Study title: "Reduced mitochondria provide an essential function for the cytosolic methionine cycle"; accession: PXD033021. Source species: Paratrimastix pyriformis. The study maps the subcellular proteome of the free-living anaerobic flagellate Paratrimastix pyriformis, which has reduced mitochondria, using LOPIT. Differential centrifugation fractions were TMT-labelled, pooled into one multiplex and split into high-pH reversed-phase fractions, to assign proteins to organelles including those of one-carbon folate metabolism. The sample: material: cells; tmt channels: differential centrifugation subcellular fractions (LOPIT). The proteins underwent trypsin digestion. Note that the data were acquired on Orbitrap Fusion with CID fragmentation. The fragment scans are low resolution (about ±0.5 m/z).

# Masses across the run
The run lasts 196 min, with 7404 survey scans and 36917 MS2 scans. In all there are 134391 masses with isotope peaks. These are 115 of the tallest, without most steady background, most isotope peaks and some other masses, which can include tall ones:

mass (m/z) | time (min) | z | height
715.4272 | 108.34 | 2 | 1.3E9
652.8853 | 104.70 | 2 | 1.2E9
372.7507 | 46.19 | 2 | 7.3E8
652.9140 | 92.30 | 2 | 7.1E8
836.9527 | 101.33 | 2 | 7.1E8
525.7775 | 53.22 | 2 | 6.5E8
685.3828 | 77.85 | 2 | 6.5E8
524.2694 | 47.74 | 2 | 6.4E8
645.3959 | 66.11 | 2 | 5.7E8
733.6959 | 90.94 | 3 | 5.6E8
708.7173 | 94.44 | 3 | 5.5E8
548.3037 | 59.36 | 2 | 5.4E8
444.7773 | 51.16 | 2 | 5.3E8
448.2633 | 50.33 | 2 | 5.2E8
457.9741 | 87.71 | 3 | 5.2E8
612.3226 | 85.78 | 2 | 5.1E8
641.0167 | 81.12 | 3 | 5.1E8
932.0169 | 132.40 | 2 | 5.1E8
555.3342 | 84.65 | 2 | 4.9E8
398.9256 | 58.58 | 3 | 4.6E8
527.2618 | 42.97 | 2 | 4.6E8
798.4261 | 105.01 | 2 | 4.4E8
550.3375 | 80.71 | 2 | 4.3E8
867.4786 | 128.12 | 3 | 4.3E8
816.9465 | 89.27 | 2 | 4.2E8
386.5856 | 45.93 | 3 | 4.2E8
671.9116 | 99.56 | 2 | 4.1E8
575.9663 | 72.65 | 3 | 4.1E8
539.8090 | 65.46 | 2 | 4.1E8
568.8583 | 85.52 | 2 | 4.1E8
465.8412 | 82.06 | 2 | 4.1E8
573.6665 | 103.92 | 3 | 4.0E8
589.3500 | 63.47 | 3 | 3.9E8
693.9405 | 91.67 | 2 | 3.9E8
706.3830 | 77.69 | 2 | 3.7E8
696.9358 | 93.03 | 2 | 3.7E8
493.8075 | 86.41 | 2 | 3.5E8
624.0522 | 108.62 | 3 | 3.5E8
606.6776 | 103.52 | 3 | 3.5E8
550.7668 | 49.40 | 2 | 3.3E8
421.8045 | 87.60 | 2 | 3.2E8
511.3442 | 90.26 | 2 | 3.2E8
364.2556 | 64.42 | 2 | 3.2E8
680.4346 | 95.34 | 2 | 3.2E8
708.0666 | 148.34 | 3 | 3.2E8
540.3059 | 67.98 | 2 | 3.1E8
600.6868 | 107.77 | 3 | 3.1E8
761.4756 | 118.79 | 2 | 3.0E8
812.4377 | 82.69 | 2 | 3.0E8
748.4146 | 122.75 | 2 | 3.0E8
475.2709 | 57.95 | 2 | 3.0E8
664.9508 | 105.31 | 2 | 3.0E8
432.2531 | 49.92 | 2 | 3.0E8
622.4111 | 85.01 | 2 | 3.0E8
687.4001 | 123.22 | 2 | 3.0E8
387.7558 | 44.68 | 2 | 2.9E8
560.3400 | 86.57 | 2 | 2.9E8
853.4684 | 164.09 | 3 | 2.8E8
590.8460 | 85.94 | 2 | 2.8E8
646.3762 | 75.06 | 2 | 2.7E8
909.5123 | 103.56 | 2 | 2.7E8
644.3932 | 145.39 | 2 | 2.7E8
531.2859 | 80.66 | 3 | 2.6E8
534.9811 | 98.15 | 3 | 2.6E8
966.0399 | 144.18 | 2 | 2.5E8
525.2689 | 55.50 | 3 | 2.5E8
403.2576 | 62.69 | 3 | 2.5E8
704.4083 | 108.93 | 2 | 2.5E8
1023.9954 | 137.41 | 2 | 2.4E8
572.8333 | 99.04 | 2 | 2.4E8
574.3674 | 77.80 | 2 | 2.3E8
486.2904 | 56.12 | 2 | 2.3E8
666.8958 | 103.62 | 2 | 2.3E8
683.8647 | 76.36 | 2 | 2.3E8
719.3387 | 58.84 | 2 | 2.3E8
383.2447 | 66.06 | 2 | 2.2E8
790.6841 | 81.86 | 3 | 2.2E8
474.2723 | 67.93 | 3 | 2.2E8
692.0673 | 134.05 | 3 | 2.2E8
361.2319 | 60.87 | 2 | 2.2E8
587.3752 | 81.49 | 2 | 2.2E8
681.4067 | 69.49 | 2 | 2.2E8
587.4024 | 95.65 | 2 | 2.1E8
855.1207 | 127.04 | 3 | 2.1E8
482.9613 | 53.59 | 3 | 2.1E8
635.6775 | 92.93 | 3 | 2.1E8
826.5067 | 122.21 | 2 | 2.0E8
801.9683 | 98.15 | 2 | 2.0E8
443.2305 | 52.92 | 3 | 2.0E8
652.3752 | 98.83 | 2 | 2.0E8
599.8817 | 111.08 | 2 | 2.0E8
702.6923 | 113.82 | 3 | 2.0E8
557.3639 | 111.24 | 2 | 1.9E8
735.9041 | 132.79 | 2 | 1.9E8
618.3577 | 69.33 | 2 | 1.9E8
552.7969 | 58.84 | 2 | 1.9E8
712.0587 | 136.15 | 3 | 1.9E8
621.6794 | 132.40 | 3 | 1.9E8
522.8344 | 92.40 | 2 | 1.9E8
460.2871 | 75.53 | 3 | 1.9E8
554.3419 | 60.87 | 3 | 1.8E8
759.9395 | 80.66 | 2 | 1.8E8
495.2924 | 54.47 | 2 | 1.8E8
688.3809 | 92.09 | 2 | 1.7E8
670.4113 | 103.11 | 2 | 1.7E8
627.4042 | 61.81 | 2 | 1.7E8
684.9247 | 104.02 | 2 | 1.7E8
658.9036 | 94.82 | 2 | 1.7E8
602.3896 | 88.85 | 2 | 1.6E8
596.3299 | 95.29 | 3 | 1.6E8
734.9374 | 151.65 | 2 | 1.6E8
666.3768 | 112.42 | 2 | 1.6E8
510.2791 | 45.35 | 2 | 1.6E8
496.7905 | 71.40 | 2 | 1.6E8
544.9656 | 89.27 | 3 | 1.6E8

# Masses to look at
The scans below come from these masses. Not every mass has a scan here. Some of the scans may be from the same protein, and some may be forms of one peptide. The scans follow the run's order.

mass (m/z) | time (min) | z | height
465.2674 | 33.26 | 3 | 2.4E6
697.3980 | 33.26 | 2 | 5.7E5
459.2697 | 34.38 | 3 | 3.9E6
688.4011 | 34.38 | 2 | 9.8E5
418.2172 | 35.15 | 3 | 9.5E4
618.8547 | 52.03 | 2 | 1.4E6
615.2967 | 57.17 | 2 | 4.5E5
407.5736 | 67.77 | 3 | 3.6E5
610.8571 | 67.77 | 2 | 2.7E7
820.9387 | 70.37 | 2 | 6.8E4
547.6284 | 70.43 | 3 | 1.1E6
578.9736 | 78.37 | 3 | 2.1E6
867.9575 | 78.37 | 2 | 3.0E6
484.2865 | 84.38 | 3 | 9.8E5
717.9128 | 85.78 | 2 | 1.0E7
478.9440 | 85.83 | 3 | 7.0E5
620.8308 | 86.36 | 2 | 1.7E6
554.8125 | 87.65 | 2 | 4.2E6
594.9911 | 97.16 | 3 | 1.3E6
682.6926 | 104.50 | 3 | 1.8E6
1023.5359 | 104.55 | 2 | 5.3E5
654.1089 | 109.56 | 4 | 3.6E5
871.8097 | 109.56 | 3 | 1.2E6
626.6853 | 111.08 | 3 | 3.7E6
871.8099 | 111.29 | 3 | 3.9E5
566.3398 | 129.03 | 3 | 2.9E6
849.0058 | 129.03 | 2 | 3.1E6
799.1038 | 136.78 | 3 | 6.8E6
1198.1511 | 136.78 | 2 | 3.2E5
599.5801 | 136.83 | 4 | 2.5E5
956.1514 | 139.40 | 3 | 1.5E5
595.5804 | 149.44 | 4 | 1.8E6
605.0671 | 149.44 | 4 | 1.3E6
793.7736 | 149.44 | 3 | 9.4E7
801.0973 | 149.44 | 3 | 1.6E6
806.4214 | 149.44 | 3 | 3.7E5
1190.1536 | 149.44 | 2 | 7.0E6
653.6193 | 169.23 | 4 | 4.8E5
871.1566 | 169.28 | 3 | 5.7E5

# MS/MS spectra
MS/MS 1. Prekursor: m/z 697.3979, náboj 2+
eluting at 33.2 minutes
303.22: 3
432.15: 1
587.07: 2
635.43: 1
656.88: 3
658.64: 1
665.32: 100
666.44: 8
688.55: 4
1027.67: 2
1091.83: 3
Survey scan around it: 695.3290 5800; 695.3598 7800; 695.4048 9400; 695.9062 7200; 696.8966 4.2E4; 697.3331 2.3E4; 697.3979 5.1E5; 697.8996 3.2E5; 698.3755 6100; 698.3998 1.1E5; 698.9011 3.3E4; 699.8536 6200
Peptide call: [TMT6plex]-K[TMT6plex]VM[Oxidation]EEQR
Match confidence: 90%
Marked peaks:
| m/z | ion |
|---|---|
| 303.22 | y2 |
| 432.15 | y3 |
| 658.64 | a2 |
| 688.55 | p-H2O 2+ |
| 1091.83 | b5 |

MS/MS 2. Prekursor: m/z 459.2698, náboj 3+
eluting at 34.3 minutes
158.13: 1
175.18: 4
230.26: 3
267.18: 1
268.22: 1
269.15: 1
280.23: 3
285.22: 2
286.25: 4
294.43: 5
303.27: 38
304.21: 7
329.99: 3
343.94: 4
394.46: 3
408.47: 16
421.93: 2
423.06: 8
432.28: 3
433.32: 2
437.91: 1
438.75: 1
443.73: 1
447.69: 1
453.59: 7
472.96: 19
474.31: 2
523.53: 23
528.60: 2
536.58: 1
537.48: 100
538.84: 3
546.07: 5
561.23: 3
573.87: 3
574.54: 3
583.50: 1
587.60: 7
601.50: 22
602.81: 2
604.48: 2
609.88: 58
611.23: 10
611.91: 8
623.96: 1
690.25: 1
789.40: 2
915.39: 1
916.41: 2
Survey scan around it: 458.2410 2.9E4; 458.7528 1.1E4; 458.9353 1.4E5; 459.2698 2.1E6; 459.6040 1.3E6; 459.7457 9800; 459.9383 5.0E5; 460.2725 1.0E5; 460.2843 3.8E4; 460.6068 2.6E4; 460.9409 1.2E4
Peptide call: [TMT6plex]-K[TMT6plex]VEEEQR
Match confidence: 99%
Marked peaks:
| m/z | ion |
|---|---|
| 175.18 | y1 |
| 286.25 | y2-NH3 |
| 294.43 | b1 2+ |
| 303.27 | y2 |
| 343.94 | b2 2+ |
| 408.47 | b3 2+ |
| 432.28 | y3 |
| 453.59 | p-H2O 3+ |
| 472.96 | b4 2+ |
| 537.48 | b5 2+ |
| 561.23 | y4 |
| 587.60 | b1 |
| 601.50 | b6 2+ |

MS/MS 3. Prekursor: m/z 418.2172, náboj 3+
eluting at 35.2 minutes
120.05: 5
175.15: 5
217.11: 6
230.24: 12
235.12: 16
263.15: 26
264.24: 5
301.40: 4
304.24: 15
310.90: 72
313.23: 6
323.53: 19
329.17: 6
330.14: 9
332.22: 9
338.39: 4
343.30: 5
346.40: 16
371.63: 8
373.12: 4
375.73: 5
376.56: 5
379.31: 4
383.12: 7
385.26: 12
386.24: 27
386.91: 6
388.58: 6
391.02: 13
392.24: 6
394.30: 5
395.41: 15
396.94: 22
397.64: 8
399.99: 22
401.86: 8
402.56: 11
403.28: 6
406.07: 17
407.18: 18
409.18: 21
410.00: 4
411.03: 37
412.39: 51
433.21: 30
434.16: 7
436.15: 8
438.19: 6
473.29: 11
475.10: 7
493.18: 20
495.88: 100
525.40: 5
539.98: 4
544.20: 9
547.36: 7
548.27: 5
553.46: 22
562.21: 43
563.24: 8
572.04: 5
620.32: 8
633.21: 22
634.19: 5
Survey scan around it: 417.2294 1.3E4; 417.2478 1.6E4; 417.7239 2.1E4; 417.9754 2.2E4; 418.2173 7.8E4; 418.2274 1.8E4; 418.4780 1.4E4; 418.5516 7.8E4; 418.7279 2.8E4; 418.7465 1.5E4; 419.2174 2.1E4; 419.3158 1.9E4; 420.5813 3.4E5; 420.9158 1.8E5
Peptide call: FDK[TMT6plex]AEEER
Match confidence: 99%
Marked peaks:
| m/z | ion |
|---|---|
| 175.15 | y1 |
| 235.12 | a2 |
| 263.15 | b2 |
| 304.24 | y2 |
| 310.90 | b3 2+ |
| 346.40 | b4 2+ |
| 401.86 | b5-H2O 2+ |
| 411.03 | b5 2+ |
| 412.39 | p-H2O 3+ |
| 433.21 | y3 |
| 434.16 | y3 isotope |
| 495.88 | y6 2+ |
| 544.20 | y4-H2O or y7-H2O 2+ |
| 553.46 | y7 2+ |
| 562.21 | y4 |
| 563.24 | y4 isotope |
| 620.32 | b3 |
| 633.21 | y5 |
| 634.19 | y5 isotope |

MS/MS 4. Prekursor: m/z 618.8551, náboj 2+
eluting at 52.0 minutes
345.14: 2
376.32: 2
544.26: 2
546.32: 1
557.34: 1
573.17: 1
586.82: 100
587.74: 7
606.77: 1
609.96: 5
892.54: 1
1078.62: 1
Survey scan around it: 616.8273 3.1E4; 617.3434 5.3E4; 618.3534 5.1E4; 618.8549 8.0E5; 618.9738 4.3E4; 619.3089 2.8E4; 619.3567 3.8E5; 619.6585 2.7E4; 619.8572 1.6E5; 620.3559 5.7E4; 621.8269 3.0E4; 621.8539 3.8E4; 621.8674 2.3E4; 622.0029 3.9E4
Peptide call: [TMT6plex]-DAQM[Oxidation]GIK[TMT6plex]
Match confidence: 90%
Marked peaks:
| m/z | ion |
|---|---|
| 345.14 | b1 |
| 376.32 | y1 |
| 544.26 | b3 |
| 546.32 | y3 |
| 609.96 | p-H2O 2+ |

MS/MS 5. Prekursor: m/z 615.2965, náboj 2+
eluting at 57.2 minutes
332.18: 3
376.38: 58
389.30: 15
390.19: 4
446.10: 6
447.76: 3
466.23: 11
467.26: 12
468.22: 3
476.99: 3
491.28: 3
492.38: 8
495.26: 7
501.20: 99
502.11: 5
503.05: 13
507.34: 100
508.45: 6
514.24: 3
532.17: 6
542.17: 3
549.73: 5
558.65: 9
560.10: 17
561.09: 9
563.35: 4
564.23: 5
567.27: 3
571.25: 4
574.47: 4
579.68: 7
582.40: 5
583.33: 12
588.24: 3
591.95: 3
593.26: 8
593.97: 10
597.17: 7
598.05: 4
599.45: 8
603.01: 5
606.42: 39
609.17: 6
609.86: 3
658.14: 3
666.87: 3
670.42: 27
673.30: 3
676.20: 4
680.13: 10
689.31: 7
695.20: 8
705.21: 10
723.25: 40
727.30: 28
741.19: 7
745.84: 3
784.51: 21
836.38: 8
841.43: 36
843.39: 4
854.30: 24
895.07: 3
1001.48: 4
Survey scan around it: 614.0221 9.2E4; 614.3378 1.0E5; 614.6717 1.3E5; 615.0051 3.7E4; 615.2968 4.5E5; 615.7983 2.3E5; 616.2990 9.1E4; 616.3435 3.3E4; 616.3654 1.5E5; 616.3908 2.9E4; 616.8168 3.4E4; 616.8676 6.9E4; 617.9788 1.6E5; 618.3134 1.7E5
Peptide call: IDC[Carbamidomethyl]GGGYMK[TMT6plex]
Match confidence: 99%
Marked peaks:
| m/z | ion |
|---|---|
| 376.38 | y1 |
| 389.30 | b3 |
| 390.19 | b3 isotope |
| 446.10 | b4 |
| 501.20 | y7 2+ |
| 503.05 | b5 |
| 507.34 | y2 |
| 508.45 | y2 isotope |
| 542.17 | b6-H2O |
| 558.65 | y8 2+ |
| 560.10 | b6 |
| 561.09 | b6 isotope |
| 606.42 | p-H2O 2+ |
| 670.42 | y3 |
| 705.21 | b7-H2O |
| 723.25 | b7 |
| 727.30 | y4 |
| 784.51 | y5 |
| 836.38 | b8-H2O |
| 841.43 | y6 |
| 854.30 | b8 |
| 1001.48 | y7 |

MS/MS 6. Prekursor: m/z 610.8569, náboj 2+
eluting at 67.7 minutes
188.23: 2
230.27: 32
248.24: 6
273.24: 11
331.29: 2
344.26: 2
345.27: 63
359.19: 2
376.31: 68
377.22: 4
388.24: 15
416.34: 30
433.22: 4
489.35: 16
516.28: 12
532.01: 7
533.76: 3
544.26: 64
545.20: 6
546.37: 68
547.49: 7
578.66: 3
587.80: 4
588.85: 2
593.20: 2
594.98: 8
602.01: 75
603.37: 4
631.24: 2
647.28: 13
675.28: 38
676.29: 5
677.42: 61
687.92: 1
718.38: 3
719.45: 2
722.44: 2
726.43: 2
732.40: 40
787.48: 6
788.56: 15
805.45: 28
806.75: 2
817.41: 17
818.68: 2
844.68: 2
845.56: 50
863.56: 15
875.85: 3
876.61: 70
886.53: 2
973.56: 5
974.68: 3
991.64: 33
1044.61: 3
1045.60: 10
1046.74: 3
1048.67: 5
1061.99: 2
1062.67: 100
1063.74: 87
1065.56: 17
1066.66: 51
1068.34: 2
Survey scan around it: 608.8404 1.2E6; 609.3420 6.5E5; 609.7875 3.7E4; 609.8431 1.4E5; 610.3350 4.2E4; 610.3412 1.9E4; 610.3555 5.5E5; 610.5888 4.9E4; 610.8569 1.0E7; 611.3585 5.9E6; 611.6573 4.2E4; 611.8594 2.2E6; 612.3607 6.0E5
Compared with scan 4, the neutral mass is about 16.00 Da lighter. The peaks in common include scan 4's b1, b3, y1 and y3.
Peptide call: [TMT6plex]-DAQMGIK[TMT6plex]
Match confidence: 99%
Marked peaks:
| m/z | ion |
|---|---|
| 345.27 | b1 |
| 359.19 | y1-NH3 |
| 376.31 | y1 |
| 377.22 | y1 isotope |
| 388.24 | a2 |
| 416.34 | b2 |
| 489.35 | y2 |
| 516.28 | a3 |
| 544.26 | b3 |
| 545.20 | b3 isotope |
| 546.37 | y3 |
| 547.49 | y3 isotope |
| 602.01 | p-H2O 2+ |
| 647.28 | a4 |
| 675.28 | b4 |
| 676.29 | b4 isotope |
| 677.42 | y4 |
| 732.40 | b5 |
| 787.48 | y5-H2O |
| 788.56 | y5-NH3 |
| 805.45 | y5 |
| 817.41 | a6 |
| 845.56 | b6 |
| 876.61 | y6 |

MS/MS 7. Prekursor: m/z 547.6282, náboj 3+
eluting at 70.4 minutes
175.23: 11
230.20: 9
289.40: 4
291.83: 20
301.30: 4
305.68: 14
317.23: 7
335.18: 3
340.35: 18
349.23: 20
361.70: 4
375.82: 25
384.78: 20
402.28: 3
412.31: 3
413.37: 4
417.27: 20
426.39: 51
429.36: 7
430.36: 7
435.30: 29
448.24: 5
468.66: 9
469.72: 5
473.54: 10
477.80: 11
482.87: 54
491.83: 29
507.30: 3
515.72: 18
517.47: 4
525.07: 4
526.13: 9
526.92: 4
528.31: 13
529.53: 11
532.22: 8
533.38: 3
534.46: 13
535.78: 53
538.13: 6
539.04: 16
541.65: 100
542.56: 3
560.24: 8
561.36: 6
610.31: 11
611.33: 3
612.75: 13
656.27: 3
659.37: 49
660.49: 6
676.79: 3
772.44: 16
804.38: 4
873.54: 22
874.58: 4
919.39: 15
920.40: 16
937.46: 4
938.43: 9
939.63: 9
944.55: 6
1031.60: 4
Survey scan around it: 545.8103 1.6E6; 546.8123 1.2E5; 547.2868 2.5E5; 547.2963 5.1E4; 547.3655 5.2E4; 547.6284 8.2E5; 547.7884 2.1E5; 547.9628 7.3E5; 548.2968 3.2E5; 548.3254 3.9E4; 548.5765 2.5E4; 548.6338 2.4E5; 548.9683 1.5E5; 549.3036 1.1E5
Peptide call: [TMT6plex]-WGHSATLLEQNR
Match confidence: 99%
Marked peaks:
| m/z | ion |
|---|---|
| 175.23 | y1 |
| 305.68 | b3 2+ |
| 349.23 | b4 2+ |
| 417.27 | y3 |
| 426.39 | b6-H2O 2+ |
| 435.30 | b6 2+ |
| 482.87 | b7-H2O 2+ |
| 491.83 | b7 2+ |
| 528.31 | y4-H2O |
| 541.65 | p-H2O 3+ |
| 610.31 | b3 |
| 611.33 | b3 isotope |
| 612.75 | b9 2+ |
| 659.37 | y5 |
| 660.49 | y5 isotope |
| 676.79 | b10 2+ |
| 772.44 | y6 |
| 873.54 | y7 |
| 874.58 | y7 isotope |
| 944.55 | y8 |
| 1031.60 | y9 |

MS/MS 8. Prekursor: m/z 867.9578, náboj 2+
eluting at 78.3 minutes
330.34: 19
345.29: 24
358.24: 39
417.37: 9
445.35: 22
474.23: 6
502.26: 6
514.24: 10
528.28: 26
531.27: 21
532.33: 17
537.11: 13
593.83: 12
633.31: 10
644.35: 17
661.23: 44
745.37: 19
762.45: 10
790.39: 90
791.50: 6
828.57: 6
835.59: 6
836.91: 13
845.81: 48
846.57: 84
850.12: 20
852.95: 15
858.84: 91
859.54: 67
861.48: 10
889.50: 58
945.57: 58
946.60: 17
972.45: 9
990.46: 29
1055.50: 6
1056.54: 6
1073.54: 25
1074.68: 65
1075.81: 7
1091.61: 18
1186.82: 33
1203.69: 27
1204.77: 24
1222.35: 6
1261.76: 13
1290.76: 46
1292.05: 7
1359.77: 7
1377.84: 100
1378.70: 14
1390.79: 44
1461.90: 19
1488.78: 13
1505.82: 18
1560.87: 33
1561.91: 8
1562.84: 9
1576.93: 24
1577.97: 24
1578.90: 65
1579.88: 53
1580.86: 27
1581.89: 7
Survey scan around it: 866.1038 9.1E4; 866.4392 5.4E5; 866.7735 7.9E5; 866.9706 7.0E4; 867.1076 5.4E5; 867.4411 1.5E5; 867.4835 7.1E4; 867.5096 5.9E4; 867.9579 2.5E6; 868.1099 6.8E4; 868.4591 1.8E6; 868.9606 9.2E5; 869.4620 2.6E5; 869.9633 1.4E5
Peptide call: [TMT6plex]-QSSEEVTTLGEAVR
Match confidence: 99%
Marked peaks:
| m/z | ion |
|---|---|
| 330.34 | a1 |
| 345.29 | y3 |
| 358.24 | b1 |
| 417.37 | a2 |
| 445.35 | b2 |
| 474.23 | y4 |
| 514.24 | y5-NH3 or b3-H2O |
| 531.27 | y5 |
| 532.33 | b3 |
| 633.31 | a4 |
| 644.35 | b4-NH3 or y6 |
| 661.23 | b4 |
| 745.37 | y7 |
| 762.45 | a5 |
| 790.39 | b5 |
| 791.50 | b5 isotope |
| 828.57 | y8-H2O |
| 846.57 | y8 |
| 858.84 | p-H2O 2+ |
| 861.48 | a6 |
| 889.50 | b6 |
| 945.57 | y9 |
| 946.60 | y9 isotope |
| 990.46 | b7 |
| 1056.54 | y10-H2O |
| 1073.54 | b8-H2O |
| 1074.68 | y10 |
| 1075.81 | y10 isotope |
| 1091.61 | b8 |
| 1203.69 | y11 |
| 1261.76 | b10 |
| 1290.76 | y12 |
| 1359.77 | y13-H2O |
| 1377.84 | y13 |
| 1378.70 | y13 isotope |
| 1390.79 | b11 |
| 1461.90 | b12 |
| 1560.87 | b13 |
| 1561.91 | b13 isotope |

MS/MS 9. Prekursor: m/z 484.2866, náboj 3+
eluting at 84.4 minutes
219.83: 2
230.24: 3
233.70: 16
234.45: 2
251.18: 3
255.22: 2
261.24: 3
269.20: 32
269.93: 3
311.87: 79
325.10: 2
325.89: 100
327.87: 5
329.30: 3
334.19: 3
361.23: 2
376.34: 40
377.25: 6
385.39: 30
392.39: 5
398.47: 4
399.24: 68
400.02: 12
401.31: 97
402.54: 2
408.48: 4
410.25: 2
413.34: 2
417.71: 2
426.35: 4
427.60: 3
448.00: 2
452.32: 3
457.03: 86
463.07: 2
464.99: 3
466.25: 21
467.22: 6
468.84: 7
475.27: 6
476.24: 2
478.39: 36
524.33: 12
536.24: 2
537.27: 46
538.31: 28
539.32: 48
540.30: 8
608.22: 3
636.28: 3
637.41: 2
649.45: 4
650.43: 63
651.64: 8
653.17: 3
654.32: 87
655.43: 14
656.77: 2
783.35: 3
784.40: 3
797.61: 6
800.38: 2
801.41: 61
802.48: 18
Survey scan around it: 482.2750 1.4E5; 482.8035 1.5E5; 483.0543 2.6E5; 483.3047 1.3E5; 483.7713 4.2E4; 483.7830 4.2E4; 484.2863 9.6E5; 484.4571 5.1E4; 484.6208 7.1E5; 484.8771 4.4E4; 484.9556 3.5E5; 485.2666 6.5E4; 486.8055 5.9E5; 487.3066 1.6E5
Peptide call: [TMT6plex]-VHAIFN[Deamidated]YK[TMT6plex]
Match confidence: 99%
Marked peaks:
| m/z | ion |
|---|---|
| 233.70 | b2 2+ |
| 269.20 | b3 2+ |
| 325.89 | b4 2+ |
| 329.30 | b1 |
| 376.34 | y1 |
| 377.25 | y1 isotope |
| 399.24 | b5 2+ |
| 401.31 | y4 2+ |
| 457.03 | b6 2+ |
| 466.25 | b2 |
| 467.22 | b2 isotope |
| 478.39 | p-H2O 3+ |
| 537.27 | b3 |
| 539.32 | y2 |
| 540.30 | y2 isotope |
| 650.43 | b4 |
| 654.32 | y3 |
| 655.43 | y3 isotope |
| 797.61 | b5 |
| 801.41 | y4 |
| 802.48 | y4 isotope |

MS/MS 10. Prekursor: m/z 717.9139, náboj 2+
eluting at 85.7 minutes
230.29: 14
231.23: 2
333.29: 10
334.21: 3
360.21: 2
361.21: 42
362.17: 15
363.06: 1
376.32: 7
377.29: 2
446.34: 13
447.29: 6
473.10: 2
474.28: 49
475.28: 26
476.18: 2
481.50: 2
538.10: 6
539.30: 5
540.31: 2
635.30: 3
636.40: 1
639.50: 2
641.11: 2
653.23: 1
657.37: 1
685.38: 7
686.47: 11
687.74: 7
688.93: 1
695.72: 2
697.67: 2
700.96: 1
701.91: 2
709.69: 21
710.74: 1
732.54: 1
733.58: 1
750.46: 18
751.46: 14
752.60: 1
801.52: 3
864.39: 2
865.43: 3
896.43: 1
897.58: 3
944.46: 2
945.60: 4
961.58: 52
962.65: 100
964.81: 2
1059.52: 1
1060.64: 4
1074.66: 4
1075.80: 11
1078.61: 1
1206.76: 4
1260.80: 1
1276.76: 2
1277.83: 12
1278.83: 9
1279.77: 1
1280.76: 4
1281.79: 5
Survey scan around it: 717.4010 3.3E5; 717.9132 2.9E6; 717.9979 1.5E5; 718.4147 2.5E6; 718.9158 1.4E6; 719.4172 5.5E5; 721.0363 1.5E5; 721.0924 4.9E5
Peptide call: [TMT6plex]-MIPNPNYK[TMT6plex]
Match confidence: 99%
Marked peaks:
| m/z | ion |
|---|---|
| 333.29 | a1 |
| 361.21 | b1 |
| 362.17 | b1 isotope |
| 376.32 | y1 |
| 377.29 | y1 isotope |
| 446.34 | a2 |
| 474.28 | b2 |
| 538.10 | y7 2+ |
| 635.30 | y3-H2O |
| 685.38 | b4 |
| 709.69 | p-NH3 2+ |
| 750.46 | y4 |
| 864.39 | y5 |
| 944.46 | y6-NH3 |
| 961.58 | y6 |
| 1059.52 | b7 |
| 1074.66 | y7 |

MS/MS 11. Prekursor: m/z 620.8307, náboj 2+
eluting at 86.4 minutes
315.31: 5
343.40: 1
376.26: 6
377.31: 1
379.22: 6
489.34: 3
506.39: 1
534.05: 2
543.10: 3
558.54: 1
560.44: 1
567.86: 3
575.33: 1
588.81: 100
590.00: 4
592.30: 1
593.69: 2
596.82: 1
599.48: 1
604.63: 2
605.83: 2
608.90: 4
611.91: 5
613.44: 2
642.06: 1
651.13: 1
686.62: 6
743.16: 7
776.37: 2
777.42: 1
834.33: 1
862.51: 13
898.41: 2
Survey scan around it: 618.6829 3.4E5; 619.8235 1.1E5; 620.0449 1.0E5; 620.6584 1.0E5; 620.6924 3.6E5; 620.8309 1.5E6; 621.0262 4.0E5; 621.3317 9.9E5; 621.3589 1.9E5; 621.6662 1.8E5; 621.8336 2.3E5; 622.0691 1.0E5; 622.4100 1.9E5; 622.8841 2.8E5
Peptide call: [TMT6plex]-LYLQDGM[Oxidation]R
Match confidence: 90%
Marked peaks:
| m/z | ion |
|---|---|
| 315.31 | a1 |
| 379.22 | y3 |
| 489.34 | b2-NH3 |
| 611.91 | p-H2O 2+ |
| 862.51 | b5 |

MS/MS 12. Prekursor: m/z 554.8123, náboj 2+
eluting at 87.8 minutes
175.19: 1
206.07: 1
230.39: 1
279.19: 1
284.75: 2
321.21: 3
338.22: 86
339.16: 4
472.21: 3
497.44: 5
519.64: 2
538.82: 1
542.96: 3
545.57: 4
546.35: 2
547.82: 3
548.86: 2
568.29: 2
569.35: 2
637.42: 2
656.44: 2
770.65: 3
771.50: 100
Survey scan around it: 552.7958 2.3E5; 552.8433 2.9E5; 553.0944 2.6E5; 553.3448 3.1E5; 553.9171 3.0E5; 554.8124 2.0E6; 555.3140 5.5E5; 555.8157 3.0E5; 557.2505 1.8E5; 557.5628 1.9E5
Peptide call: [TMT6plex]-LEALDYR
Match confidence: 70%
Lower-ranked matches: none of these 30%
Marked peaks:
| m/z | ion |
|---|---|
| 175.19 | y1 |
| 321.21 | y2-NH3 |
| 338.22 | y2 |
| 472.21 | b2 |
| 656.44 | b4 |
| 771.50 | b5 |

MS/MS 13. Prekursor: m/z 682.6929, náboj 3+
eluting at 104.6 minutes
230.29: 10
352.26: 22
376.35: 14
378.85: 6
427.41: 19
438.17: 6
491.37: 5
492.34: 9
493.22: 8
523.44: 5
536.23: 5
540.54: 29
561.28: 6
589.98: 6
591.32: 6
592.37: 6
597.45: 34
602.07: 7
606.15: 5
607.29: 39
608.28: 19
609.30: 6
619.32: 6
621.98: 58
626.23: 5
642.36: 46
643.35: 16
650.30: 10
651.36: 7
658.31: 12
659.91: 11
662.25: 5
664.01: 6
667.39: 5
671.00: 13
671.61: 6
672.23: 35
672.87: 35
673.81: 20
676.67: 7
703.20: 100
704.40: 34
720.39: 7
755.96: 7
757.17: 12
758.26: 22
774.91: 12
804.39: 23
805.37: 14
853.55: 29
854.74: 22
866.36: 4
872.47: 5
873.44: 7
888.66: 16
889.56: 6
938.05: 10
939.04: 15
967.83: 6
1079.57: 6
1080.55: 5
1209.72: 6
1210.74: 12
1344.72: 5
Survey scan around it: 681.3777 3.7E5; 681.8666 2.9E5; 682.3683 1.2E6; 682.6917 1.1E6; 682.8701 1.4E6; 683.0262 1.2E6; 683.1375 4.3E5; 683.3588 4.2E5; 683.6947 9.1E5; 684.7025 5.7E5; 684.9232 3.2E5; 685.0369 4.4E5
Peptide call: [TMT6plex]-APMIPNPEYTPDDK[TMT6plex]
Match confidence: 99%
Marked peaks:
| m/z | ion |
|---|---|
| 352.26 | y4 2+ |
| 376.35 | y1 |
| 427.41 | b6 2+ |
| 491.37 | y2 |
| 540.54 | b8 2+ |
| 597.45 | y8 2+ |
| 606.15 | y3 |
| 621.98 | b9 2+ |
| 642.36 | b4 |
| 643.35 | b4 isotope |
| 672.23 | b10 2+ |
| 703.20 | y4 or y10 2+ |
| 804.39 | y5 |
| 805.37 | y5 isotope |
| 853.55 | b6 |
| 873.44 | y13 2+ |
| 1079.57 | b8 |
| 1080.55 | b8 isotope |

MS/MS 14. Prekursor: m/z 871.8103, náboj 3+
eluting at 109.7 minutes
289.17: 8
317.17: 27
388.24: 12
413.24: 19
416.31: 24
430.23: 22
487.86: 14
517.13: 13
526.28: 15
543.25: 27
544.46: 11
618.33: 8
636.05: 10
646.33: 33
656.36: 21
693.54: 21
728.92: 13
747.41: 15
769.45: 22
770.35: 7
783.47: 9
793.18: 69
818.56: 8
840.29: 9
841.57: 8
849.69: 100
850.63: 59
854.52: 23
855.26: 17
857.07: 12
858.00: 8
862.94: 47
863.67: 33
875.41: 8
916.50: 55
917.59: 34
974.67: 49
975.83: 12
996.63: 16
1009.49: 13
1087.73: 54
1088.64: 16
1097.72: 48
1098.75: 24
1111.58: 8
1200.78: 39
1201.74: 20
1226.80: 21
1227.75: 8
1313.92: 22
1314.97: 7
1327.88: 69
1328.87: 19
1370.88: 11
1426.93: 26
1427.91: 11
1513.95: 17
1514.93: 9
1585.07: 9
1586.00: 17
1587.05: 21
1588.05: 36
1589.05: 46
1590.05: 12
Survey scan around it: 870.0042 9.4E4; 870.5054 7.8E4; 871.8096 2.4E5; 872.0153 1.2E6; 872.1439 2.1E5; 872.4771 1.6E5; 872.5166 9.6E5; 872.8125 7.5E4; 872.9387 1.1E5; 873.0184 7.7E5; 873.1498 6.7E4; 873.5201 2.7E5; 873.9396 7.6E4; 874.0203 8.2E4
Peptide call: [TMT6plex]-K[TMT6plex]PADWVDDAQIPDVNDK[TMT6plex]
Match confidence: 85%
Lower-ranked matches: none of these 15%
Marked peaks:
| m/z | ion |
|---|---|
| 636.05 | b7 2+ |
| 656.36 | a2 |
| 693.54 | b8 2+ |
| 728.92 | b9 2+ |
| 793.18 | b10 2+ |
| 849.69 | b11 2+ |
| 863.67 | y13-H2O 2+ |
| 916.50 | y6 |
| 917.59 | y6 isotope |

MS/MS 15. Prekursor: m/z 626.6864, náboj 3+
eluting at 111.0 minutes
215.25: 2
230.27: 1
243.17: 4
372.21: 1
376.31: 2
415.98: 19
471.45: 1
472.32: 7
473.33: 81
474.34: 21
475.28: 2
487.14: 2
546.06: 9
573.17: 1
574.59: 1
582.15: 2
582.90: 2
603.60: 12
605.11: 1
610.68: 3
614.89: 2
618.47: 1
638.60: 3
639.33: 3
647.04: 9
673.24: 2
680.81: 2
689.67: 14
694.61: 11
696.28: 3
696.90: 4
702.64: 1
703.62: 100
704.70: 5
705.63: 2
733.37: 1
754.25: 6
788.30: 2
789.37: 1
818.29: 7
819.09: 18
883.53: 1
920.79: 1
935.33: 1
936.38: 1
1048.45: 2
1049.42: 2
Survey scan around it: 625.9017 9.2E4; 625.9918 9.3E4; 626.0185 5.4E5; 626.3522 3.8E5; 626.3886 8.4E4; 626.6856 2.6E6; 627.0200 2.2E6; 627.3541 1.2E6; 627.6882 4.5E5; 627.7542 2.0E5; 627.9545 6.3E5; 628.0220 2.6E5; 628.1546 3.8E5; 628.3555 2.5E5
Peptide call: LEEDWDFLK[TMT6plex]PK[TMT6plex]
Match confidence: 99%
Marked peaks:
| m/z | ion |
|---|---|
| 243.17 | b2 |
| 376.31 | y1 |
| 415.98 | y3 2+ |
| 472.32 | y4 2+ |
| 473.33 | y2 |
| 474.34 | y2 isotope |
| 546.06 | y5 2+ |
| 603.60 | y6 2+ |
| 673.24 | b5 |
| 694.61 | b9-H2O 2+ |
| 703.62 | b9 2+ |
| 754.25 | y8 2+ |
| 788.30 | b6 |
| 789.37 | b6 isotope |
| 935.33 | b7 |
| 936.38 | b7 isotope |
| 1048.45 | b8 |

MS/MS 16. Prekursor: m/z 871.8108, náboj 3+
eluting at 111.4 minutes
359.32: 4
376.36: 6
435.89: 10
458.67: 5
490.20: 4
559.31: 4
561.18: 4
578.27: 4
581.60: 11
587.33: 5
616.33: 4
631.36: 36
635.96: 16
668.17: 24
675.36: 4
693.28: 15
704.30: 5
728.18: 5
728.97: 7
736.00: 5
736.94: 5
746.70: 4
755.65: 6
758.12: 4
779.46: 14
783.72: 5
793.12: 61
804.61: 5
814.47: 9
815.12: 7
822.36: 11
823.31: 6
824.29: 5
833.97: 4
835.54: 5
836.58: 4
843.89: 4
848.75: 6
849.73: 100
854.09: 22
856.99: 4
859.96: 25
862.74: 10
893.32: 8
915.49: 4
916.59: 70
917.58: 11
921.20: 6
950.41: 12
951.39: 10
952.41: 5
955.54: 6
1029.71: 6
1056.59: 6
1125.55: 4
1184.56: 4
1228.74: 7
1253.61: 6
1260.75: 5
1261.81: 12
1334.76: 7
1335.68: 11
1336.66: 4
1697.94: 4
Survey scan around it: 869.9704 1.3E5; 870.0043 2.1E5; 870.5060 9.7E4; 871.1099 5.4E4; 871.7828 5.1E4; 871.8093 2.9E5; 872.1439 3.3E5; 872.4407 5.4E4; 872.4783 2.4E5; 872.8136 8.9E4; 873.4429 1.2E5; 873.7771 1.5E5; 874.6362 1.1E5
Same precursor as scan 14, but 2 min later. The peaks in common include that scan's b7 2+, b8 2+, b9 2+, b10 2+, b11 2+ and y6.
Peptide call: [TMT6plex]-K[TMT6plex]PADWVDDAQIPDVNDK[TMT6plex]
Match confidence: 99%
Marked peaks:
| m/z | ion |
|---|---|
| 359.32 | y1-NH3 |
| 376.36 | y1 |
| 435.89 | b4 2+ |
| 635.96 | b7 2+ |
| 693.28 | b8 2+ |
| 704.30 | y4 |
| 728.97 | b9 2+ |
| 755.65 | b3 |
| 779.46 | y12 2+ |
| 793.12 | b10 2+ |
| 849.73 | b11 2+ |
| 916.59 | y6 |
| 917.58 | y6 isotope |
| 955.54 | b13 2+ |
| 1029.71 | y7 |
| 1056.59 | b5 |
| 1228.74 | y9 |
| 1253.61 | b7-NH3 |
| 1697.94 | b11 |

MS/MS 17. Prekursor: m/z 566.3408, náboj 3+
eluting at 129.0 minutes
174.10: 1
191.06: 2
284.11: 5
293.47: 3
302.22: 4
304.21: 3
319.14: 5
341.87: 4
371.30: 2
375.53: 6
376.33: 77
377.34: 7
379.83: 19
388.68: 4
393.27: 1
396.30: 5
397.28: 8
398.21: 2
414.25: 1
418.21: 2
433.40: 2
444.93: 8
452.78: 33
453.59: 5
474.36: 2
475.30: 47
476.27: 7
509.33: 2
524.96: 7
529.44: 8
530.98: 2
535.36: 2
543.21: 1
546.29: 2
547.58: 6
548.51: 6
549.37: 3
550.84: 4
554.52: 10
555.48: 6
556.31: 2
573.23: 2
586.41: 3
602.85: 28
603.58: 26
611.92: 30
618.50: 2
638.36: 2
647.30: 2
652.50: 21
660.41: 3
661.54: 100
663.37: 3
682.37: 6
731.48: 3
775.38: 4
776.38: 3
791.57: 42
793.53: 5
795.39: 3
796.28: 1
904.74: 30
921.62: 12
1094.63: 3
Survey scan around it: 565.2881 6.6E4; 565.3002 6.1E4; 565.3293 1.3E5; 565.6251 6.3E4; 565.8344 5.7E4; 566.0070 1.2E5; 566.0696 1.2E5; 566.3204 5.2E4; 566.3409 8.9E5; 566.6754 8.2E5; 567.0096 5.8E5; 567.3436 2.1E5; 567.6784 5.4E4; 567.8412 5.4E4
Peptide call: [TMT6plex]-YVGIEIW[Trp->Kynurenin]QVK[TMT6plex]
Match confidence: 90%
Marked peaks:
| m/z | ion |
|---|---|
| 376.33 | y1 |
| 377.34 | y1 isotope |
| 396.30 | b5 2+ |
| 452.78 | b6 2+ |
| 474.36 | b2-H2O |
| 475.30 | y2 |
| 476.27 | y2 isotope |
| 602.85 | b8-H2O 2+ |
| 603.58 | y3 or y8 2+ |
| 611.92 | b8 2+ |
| 652.50 | b9-H2O 2+ |
| 661.54 | b9 2+ |
| 791.57 | b5 |
| 793.53 | y4 |
| 904.74 | b6 |
| 1094.63 | b7 |

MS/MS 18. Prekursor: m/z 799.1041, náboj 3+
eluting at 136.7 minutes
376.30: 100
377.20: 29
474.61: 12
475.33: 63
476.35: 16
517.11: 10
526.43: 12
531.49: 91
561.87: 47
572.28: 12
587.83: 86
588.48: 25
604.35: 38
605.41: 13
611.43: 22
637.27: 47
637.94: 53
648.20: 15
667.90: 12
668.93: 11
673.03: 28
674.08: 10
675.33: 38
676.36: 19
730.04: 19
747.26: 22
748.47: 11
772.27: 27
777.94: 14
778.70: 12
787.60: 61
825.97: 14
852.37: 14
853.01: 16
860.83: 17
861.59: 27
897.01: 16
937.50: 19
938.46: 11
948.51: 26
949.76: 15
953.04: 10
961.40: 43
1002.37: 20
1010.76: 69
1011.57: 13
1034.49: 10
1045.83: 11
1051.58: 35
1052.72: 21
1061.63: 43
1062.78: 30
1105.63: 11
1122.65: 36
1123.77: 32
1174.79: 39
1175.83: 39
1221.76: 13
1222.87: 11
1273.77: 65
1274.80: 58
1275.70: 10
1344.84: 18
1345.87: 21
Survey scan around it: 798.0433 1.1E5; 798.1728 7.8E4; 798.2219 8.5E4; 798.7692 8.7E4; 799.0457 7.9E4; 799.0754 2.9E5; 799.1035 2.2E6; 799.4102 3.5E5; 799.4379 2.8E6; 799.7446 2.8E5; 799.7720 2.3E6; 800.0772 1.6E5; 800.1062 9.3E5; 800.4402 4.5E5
Peptide call: [TMT6plex]-AGTIFDNIIVANDM[Oxidation]AEVK[TMT6plex]
Match confidence: 99%
Marked peaks:
| m/z | ion |
|---|---|
| 376.30 | y1 |
| 377.20 | y1 isotope |
| 475.33 | y2 |
| 476.35 | y2 isotope |
| 526.43 | y7 2+ |
| 561.87 | y8 2+ |
| 572.28 | b4 |
| 587.83 | b9 2+ |
| 604.35 | y3 |
| 605.41 | y3 isotope |
| 611.43 | y9 2+ |
| 637.27 | b10 2+ |
| 667.90 | y10 2+ |
| 673.03 | b11 2+ |
| 675.33 | y4 |
| 676.36 | y4 isotope |
| 730.04 | b12 2+ |
| 787.60 | b13 2+ |
| 860.83 | b14 2+ |
| 937.50 | y6 |
| 938.46 | y6 isotope |
| 948.51 | b7 |
| 961.40 | b16 2+ |
| 1010.76 | b17 2+ |
| 1034.49 | y7-NH3 |
| 1051.58 | y7 |
| 1052.72 | y7 isotope |
| 1061.63 | b8 |
| 1062.78 | b8 isotope |
| 1122.65 | y8 |
| 1123.77 | y8 isotope |
| 1174.79 | b9 |
| 1221.76 | y9 |
| 1222.87 | y9 isotope |
| 1273.77 | b10 |
| 1274.80 | b10 isotope |
| 1344.84 | b11 |

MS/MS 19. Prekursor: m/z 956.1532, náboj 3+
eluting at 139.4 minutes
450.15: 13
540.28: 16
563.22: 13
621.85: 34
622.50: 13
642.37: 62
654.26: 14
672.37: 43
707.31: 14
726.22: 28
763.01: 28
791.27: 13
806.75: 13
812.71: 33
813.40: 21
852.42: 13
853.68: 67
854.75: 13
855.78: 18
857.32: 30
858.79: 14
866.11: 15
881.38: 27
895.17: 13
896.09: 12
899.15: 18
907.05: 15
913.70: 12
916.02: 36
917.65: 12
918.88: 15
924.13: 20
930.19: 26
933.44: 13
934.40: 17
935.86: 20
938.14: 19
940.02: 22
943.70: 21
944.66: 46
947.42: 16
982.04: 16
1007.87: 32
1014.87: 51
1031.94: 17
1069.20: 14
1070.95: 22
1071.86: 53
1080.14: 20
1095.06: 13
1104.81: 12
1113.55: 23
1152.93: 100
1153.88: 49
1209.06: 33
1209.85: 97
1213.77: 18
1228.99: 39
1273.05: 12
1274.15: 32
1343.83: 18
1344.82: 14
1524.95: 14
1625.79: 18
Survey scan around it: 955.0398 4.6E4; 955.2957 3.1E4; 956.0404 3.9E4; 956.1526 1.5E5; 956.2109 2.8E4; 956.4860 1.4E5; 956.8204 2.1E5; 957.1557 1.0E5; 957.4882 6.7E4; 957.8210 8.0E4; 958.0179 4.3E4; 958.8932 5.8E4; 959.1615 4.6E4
Against scan 13, this peptide measures about 820.38 Da heavier. Recurring here: that scan's b4, b6, b9 2+ and b10 2+. Shifted by that mass, divided by the ion's charge: scan 13's y8 2+ to 1007.87 (y15 2+ here).
Peptide call: [TMT6plex]-APMIPNPEYTPDDK[TMT6plex]LYLQDGM
Match confidence: 90%
Marked peaks:
| m/z | ion |
|---|---|
| 450.15 | y4 |
| 563.22 | y5 |
| 621.85 | b9 2+ |
| 642.37 | b4 |
| 672.37 | b10 2+ |
| 726.22 | y6 |
| 812.71 | y12 2+ |
| 853.68 | b6 |
| 854.75 | b6 isotope |
| 933.44 | b7-NH3 |
| 1007.87 | y15 2+ |
| 1014.87 | b14 2+ |
| 1070.95 | b15 2+ |
| 1152.93 | b16 2+ |
| 1209.06 | b17 2+ |
| 1273.05 | b18 2+ |
| 1343.83 | b10 |
| 1344.82 | b10 isotope |

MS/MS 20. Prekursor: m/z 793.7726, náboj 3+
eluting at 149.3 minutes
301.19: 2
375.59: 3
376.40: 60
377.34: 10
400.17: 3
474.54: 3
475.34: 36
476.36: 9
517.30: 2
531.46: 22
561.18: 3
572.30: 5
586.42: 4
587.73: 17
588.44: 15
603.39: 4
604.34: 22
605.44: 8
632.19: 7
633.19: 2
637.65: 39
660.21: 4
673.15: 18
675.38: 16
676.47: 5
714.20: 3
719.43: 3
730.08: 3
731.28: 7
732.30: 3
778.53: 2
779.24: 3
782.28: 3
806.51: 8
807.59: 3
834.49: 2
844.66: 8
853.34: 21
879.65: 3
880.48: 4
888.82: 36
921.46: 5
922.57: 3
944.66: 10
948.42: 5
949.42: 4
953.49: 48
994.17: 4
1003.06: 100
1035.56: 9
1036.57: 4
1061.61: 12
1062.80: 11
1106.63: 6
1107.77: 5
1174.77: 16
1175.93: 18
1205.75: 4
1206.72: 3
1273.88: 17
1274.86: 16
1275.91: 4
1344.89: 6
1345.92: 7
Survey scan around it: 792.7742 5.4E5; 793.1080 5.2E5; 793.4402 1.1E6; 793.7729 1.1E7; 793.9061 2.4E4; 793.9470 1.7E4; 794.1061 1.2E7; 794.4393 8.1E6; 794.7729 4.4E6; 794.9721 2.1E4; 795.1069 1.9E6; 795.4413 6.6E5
Compared with scan 18, this peptide measures about 15.99 Da lighter. Shared peaks include that scan's b10 2+, b11, b11 2+, b12 2+, y1, y2, y3 and y4. Moved by the same mass, divided by the ion's charge: that scan's y6 to 921.46, y7 to 1035.56, y8 to 1106.63, y9 to 1205.75, y9 2+ to 603.39.
Peptide call: [TMT6plex]-AGTIFDNIIVANDMAEVK[TMT6plex]
Match confidence: 99%
Marked peaks:
| m/z | ion |
|---|---|
| 301.19 | b1 |
| 376.40 | y1 |
| 377.34 | y1 isotope |
| 475.34 | y2 |
| 476.36 | y2 isotope |
| 531.46 | b8 2+ |
| 572.30 | b4 |
| 586.42 | y3-H2O |
| 587.73 | b9 2+ |
| 603.39 | y9 2+ |
| 604.34 | y3 |
| 605.44 | y3 isotope |
| 637.65 | b10 2+ |
| 673.15 | b11 2+ |
| 675.38 | y4 |
| 676.47 | y4 isotope |
| 719.43 | b5 |
| 730.08 | b12 2+ |
| 778.53 | b13-H2O 2+ |
| 806.51 | y5 |
| 807.59 | y5 isotope |
| 834.49 | b6 |
| 853.34 | b14 2+ |
| 888.82 | b15 2+ |
| 921.46 | y6 |
| 922.57 | y6 isotope |
| 948.42 | b7 |
| 949.42 | b7 isotope |
| 1035.56 | y7 |
| 1036.57 | y7 isotope |
| 1061.61 | b8 |
| 1106.63 | y8 |
| 1107.77 | y8 isotope |
| 1174.77 | b9 |
| 1205.75 | y9 |
| 1206.72 | y9 isotope |
| 1273.88 | b10 |
| 1274.86 | b10 isotope |
| 1344.89 | b11 |

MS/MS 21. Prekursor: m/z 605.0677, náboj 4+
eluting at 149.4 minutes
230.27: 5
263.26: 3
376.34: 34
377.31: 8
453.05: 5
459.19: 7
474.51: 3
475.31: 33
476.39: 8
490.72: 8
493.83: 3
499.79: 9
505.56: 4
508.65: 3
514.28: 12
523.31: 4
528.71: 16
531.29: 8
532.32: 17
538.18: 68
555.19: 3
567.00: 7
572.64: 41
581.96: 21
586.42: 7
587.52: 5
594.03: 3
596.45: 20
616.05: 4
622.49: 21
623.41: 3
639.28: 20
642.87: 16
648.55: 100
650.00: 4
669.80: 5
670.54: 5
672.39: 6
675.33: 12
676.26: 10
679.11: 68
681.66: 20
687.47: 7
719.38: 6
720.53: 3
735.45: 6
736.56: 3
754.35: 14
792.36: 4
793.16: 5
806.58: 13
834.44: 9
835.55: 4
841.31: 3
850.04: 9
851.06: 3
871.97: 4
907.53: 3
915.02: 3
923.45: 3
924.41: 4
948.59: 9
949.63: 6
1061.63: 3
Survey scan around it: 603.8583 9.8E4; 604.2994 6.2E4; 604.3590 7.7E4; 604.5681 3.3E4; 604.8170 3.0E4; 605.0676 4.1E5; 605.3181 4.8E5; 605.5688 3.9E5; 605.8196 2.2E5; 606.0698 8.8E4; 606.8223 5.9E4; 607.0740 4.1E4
Compared with scan 20, the neutral mass is about 37.95 Da heavier. Shared peaks include scan 20's b5, b6, b7, b8, y1, y2 and y4. Shifted by that mass, divided by the ion's charge: that scan's b14 2+ to 871.97, b15 2+ to 907.53, y9 2+ to 622.49.
Peptide call: [TMT6plex]-AGTIFDNIIVANDMAEVK[TMT6plex] and a calcium ion in place of two protons (+37.947 Da), position not fixed by the fragments
Match confidence: 90%
Marked peaks:
| m/z | ion |
|---|---|
| 376.34 | y1 |
| 377.31 | y1 isotope |
| 459.19 | b3 |
| 475.31 | y2 |
| 476.39 | y2 isotope |
| 572.64 | b4 or y8 2+ |
| 586.42 | y3-H2O |
| 622.49 | y9 2+ |
| 675.33 | y4 |
| 679.11 | y10 2+ |
| 719.38 | b5 |
| 720.53 | b5 isotope |
| 735.45 | y11 2+ |
| 792.36 | y12 2+ |
| 806.58 | y5 or b13 2+ |
| 834.44 | b6 |
| 835.55 | b6 isotope |
| 850.04 | y13 2+ |
| 871.97 | b14 2+ |
| 907.53 | b15 2+ |
| 923.45 | y14 2+ |
| 948.59 | b7 |
| 949.63 | b7 isotope |
| 1061.63 | b8 |

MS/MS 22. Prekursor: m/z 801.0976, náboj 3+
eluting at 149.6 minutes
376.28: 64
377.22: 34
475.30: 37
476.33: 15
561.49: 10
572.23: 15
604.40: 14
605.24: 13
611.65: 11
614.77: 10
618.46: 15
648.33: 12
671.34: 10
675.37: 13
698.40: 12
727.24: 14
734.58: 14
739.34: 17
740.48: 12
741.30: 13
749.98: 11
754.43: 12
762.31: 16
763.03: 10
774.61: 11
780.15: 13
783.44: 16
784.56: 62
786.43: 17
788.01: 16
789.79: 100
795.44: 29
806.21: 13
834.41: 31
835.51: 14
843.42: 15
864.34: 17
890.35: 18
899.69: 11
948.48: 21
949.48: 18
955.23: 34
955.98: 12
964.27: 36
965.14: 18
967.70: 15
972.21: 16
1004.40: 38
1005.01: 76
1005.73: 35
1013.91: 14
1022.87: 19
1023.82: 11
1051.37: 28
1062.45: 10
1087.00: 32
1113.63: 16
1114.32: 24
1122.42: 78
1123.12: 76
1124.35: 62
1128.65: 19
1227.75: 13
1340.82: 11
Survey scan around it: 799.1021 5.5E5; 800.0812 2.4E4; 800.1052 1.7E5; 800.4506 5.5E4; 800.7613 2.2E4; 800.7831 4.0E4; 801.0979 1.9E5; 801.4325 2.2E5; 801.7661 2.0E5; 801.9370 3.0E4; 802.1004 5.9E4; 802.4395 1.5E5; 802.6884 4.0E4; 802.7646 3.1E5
Against scan 20, the neutral mass is about 21.97 Da heavier. Recurring here: that scan's b4, b6, b7, y1, y2, y3 and y4. Shifted by that mass, divided by the ion's charge: that scan's b15 2+ to 899.69, y8 to 1128.65, y9 to 1227.75, y9 2+ to 614.77.
Peptide call: [TMT6plex]-AGTIFDNIIVANDMAEVK[TMT6plex] plus a sodium ion in place of a proton (+21.982 Da), site not determined
Match confidence: 90%
Marked peaks:
| m/z | ion |
|---|---|
| 376.28 | y1 |
| 475.30 | y2 |
| 476.33 | y2 isotope |
| 572.23 | b4 |
| 604.40 | y3 |
| 614.77 | y9 2+ |
| 671.34 | y10 2+ |
| 675.37 | y4 |
| 727.24 | y11 2+ |
| 784.56 | y12 2+ |
| 834.41 | b6 |
| 835.51 | b6 isotope |
| 899.69 | b15 2+ |
| 948.48 | b7 |
| 955.23 | b16-H2O 2+ |
| 964.27 | b16 2+ |
| 972.21 | y15 2+ |
| 1004.40 | b17-H2O 2+ |
| 1051.37 | y17 2+ |
| 1128.65 | y8 |
| 1227.75 | y9 |
| 1340.82 | y10 |

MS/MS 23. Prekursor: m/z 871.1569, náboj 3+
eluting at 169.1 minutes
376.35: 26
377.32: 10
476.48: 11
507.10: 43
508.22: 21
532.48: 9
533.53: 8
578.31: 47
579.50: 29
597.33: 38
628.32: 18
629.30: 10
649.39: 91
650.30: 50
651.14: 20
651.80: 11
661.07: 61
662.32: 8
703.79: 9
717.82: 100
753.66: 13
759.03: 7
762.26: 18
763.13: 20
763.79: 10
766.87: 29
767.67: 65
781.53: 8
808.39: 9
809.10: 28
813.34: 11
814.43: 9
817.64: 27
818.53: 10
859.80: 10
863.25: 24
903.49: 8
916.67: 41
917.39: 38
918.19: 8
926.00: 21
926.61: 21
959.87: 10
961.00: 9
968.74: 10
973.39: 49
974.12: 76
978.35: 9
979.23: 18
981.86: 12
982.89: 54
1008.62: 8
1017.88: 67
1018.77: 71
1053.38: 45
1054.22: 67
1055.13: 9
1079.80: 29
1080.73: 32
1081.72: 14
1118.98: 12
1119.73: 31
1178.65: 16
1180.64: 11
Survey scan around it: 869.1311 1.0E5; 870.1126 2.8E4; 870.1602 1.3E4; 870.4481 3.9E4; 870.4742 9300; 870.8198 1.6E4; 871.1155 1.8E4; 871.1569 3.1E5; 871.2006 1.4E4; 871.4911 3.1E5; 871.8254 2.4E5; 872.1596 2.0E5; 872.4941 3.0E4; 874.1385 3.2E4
Peptide call: [TMT6plex]-AVLDGQHLEQLVTDTIAAMK[TMT6plex]
Match confidence: 99%
Marked peaks:
| m/z | ion |
|---|---|
| 376.35 | y1 |
| 507.10 | y2 |
| 532.48 | b8 2+ |
| 578.31 | y3 |
| 628.32 | b4 |
| 649.39 | y4 |
| 650.30 | y4 isotope |
| 661.07 | b10 2+ |
| 717.82 | b11 2+ |
| 766.87 | b12 2+ |
| 813.34 | b6 |
| 817.64 | b13 2+ |
| 916.67 | b15-H2O 2+ |
| 978.35 | y7 |
| 1008.62 | b17-H2O 2+ |
| 1017.88 | b17 2+ |
| 1053.38 | b18 2+ |
| 1118.98 | b19 2+ |
| 1178.65 | y9 |

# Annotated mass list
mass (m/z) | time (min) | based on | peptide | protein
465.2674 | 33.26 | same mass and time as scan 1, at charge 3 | [TMT6plex]-K[TMT6plex]VM[Oxidation]EEQR | Calnexin 1 (A0ABQ8UFE8)
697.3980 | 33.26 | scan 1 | [TMT6plex]-K[TMT6plex]VM[Oxidation]EEQR | Calnexin 1 (A0ABQ8UFE8)
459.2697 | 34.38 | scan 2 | [TMT6plex]-K[TMT6plex]VEEEQR | Calnexin 1 (A0ABQ8UFE8)
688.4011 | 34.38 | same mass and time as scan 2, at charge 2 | [TMT6plex]-K[TMT6plex]VEEEQR | Calnexin 1 (A0ABQ8UFE8)
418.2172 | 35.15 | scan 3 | FDK[TMT6plex]AEEER | Calnexin 1 (A0ABQ8UFE8)
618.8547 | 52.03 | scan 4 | [TMT6plex]-DAQM[Oxidation]GIK[TMT6plex] | Calnexin 1 (A0ABQ8UFE8)
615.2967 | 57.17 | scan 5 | IDC[Carbamidomethyl]GGGYMK[TMT6plex] | Calnexin 1 (A0ABQ8UFE8)
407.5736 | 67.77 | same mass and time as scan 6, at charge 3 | [TMT6plex]-DAQMGIK[TMT6plex] | Calnexin 1 (A0ABQ8UFE8)
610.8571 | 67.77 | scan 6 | [TMT6plex]-DAQMGIK[TMT6plex] | Calnexin 1 (A0ABQ8UFE8)
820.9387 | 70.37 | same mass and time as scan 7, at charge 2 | [TMT6plex]-WGHSATLLEQNR | Uncharacterized protein (A0ABQ8U7T9)
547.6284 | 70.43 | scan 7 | [TMT6plex]-WGHSATLLEQNR | Uncharacterized protein (A0ABQ8U7T9)
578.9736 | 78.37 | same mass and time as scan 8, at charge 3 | [TMT6plex]-QSSEEVTTLGEAVR | Uncharacterized protein (A0ABQ8U7T9)
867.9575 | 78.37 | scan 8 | [TMT6plex]-QSSEEVTTLGEAVR | Uncharacterized protein (A0ABQ8U7T9)
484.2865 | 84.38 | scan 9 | [TMT6plex]-VHAIFN[Deamidated]YK[TMT6plex] | Calnexin 1 (A0ABQ8UFE8)
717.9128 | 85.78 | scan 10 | [TMT6plex]-MIPNPNYK[TMT6plex] | Calnexin 1 (A0ABQ8UFE8)
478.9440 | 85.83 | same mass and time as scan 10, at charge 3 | [TMT6plex]-MIPNPNYK[TMT6plex] | Calnexin 1 (A0ABQ8UFE8)
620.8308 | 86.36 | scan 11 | [TMT6plex]-LYLQDGM[Oxidation]R | Calnexin 1 (A0ABQ8UFE8)
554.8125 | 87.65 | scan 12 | [TMT6plex]-LEALDYR (uncertain) | Uncharacterized protein (A0ABQ8U7T9), if the peptide is right
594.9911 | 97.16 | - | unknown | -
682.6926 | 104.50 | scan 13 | [TMT6plex]-APMIPNPEYTPDDK[TMT6plex] | Calnexin 1 (A0ABQ8UFE8)
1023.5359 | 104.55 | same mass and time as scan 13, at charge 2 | [TMT6plex]-APMIPNPEYTPDDK[TMT6plex] | Calnexin 1 (A0ABQ8UFE8)
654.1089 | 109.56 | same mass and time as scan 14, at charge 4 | [TMT6plex]-K[TMT6plex]PADWVDDAQIPDVNDK[TMT6plex] | Calnexin 1 (A0ABQ8UFE8)
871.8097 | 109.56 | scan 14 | [TMT6plex]-K[TMT6plex]PADWVDDAQIPDVNDK[TMT6plex] | Calnexin 1 (A0ABQ8UFE8)
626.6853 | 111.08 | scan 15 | LEEDWDFLK[TMT6plex]PK[TMT6plex] | Calnexin 1 (A0ABQ8UFE8)
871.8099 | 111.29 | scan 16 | [TMT6plex]-K[TMT6plex]PADWVDDAQIPDVNDK[TMT6plex] | Calnexin 1 (A0ABQ8UFE8)
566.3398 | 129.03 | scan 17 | [TMT6plex]-YVGIEIW[Trp->Kynurenin]QVK[TMT6plex] | Calnexin 1 (A0ABQ8UFE8)
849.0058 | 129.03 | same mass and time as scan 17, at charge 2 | [TMT6plex]-YVGIEIW[Trp->Kynurenin]QVK[TMT6plex] | Calnexin 1 (A0ABQ8UFE8)
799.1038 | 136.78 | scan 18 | [TMT6plex]-AGTIFDNIIVANDM[Oxidation]AEVK[TMT6plex] | Calnexin 1 (A0ABQ8UFE8)
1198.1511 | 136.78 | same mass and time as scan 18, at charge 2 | [TMT6plex]-AGTIFDNIIVANDM[Oxidation]AEVK[TMT6plex] | Calnexin 1 (A0ABQ8UFE8)
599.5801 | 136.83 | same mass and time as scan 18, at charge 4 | [TMT6plex]-AGTIFDNIIVANDM[Oxidation]AEVK[TMT6plex] | Calnexin 1 (A0ABQ8UFE8)
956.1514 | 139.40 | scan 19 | [TMT6plex]-APMIPNPEYTPDDK[TMT6plex]LYLQDGM | Calnexin 1 (A0ABQ8UFE8)
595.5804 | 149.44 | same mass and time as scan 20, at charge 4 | [TMT6plex]-AGTIFDNIIVANDMAEVK[TMT6plex] | Calnexin 1 (A0ABQ8UFE8)
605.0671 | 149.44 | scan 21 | [TMT6plex]-AGTIFDNIIVANDMAEVK[TMT6plex] and a calcium ion in place of two protons (+37.947 Da), position not fixed by the fragments | Calnexin 1 (A0ABQ8UFE8)
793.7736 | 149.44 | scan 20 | [TMT6plex]-AGTIFDNIIVANDMAEVK[TMT6plex] | Calnexin 1 (A0ABQ8UFE8)
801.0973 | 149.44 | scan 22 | [TMT6plex]-AGTIFDNIIVANDMAEVK[TMT6plex] + a sodium ion in place of a proton (+21.982 Da) (site open) | Calnexin 1 (A0ABQ8UFE8)
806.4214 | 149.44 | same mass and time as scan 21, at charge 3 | [TMT6plex]-AGTIFDNIIVANDMAEVK[TMT6plex] + a calcium ion in place of two protons (+37.947 Da) (site open) | Calnexin 1 (A0ABQ8UFE8)
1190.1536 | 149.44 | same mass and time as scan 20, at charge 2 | [TMT6plex]-AGTIFDNIIVANDMAEVK[TMT6plex] | Calnexin 1 (A0ABQ8UFE8)
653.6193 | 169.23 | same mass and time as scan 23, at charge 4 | [TMT6plex]-AVLDGQHLEQLVTDTIAAMK[TMT6plex] | Uncharacterized protein (A0ABQ8U7T9)
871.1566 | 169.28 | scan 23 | [TMT6plex]-AVLDGQHLEQLVTDTIAAMK[TMT6plex] | Uncharacterized protein (A0ABQ8U7T9)

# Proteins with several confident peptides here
- Scans 1, 2, 3, 4, 5, 6, 9, 10, 11, 13, 14, 15, 16, 17, 18, 19, 20, 21 and 22: 14 peptides of Calnexin 1 (PAPYR_8154, A0ABQ8UFE8). These scans cover residues 99-105, 142-150, 183-190, 235-245, 254-270, 318-325, 330-379, 397-404 and 406-419 of its 877 residues.
- Scans 7, 8 and 23: 3 peptides of Uncharacterized protein (PAPYR_9687, A0ABQ8U7T9). These scans cover residues 28-39, 132-145 and 627-646 of its 1267 residues. Scan 12 may belong here too.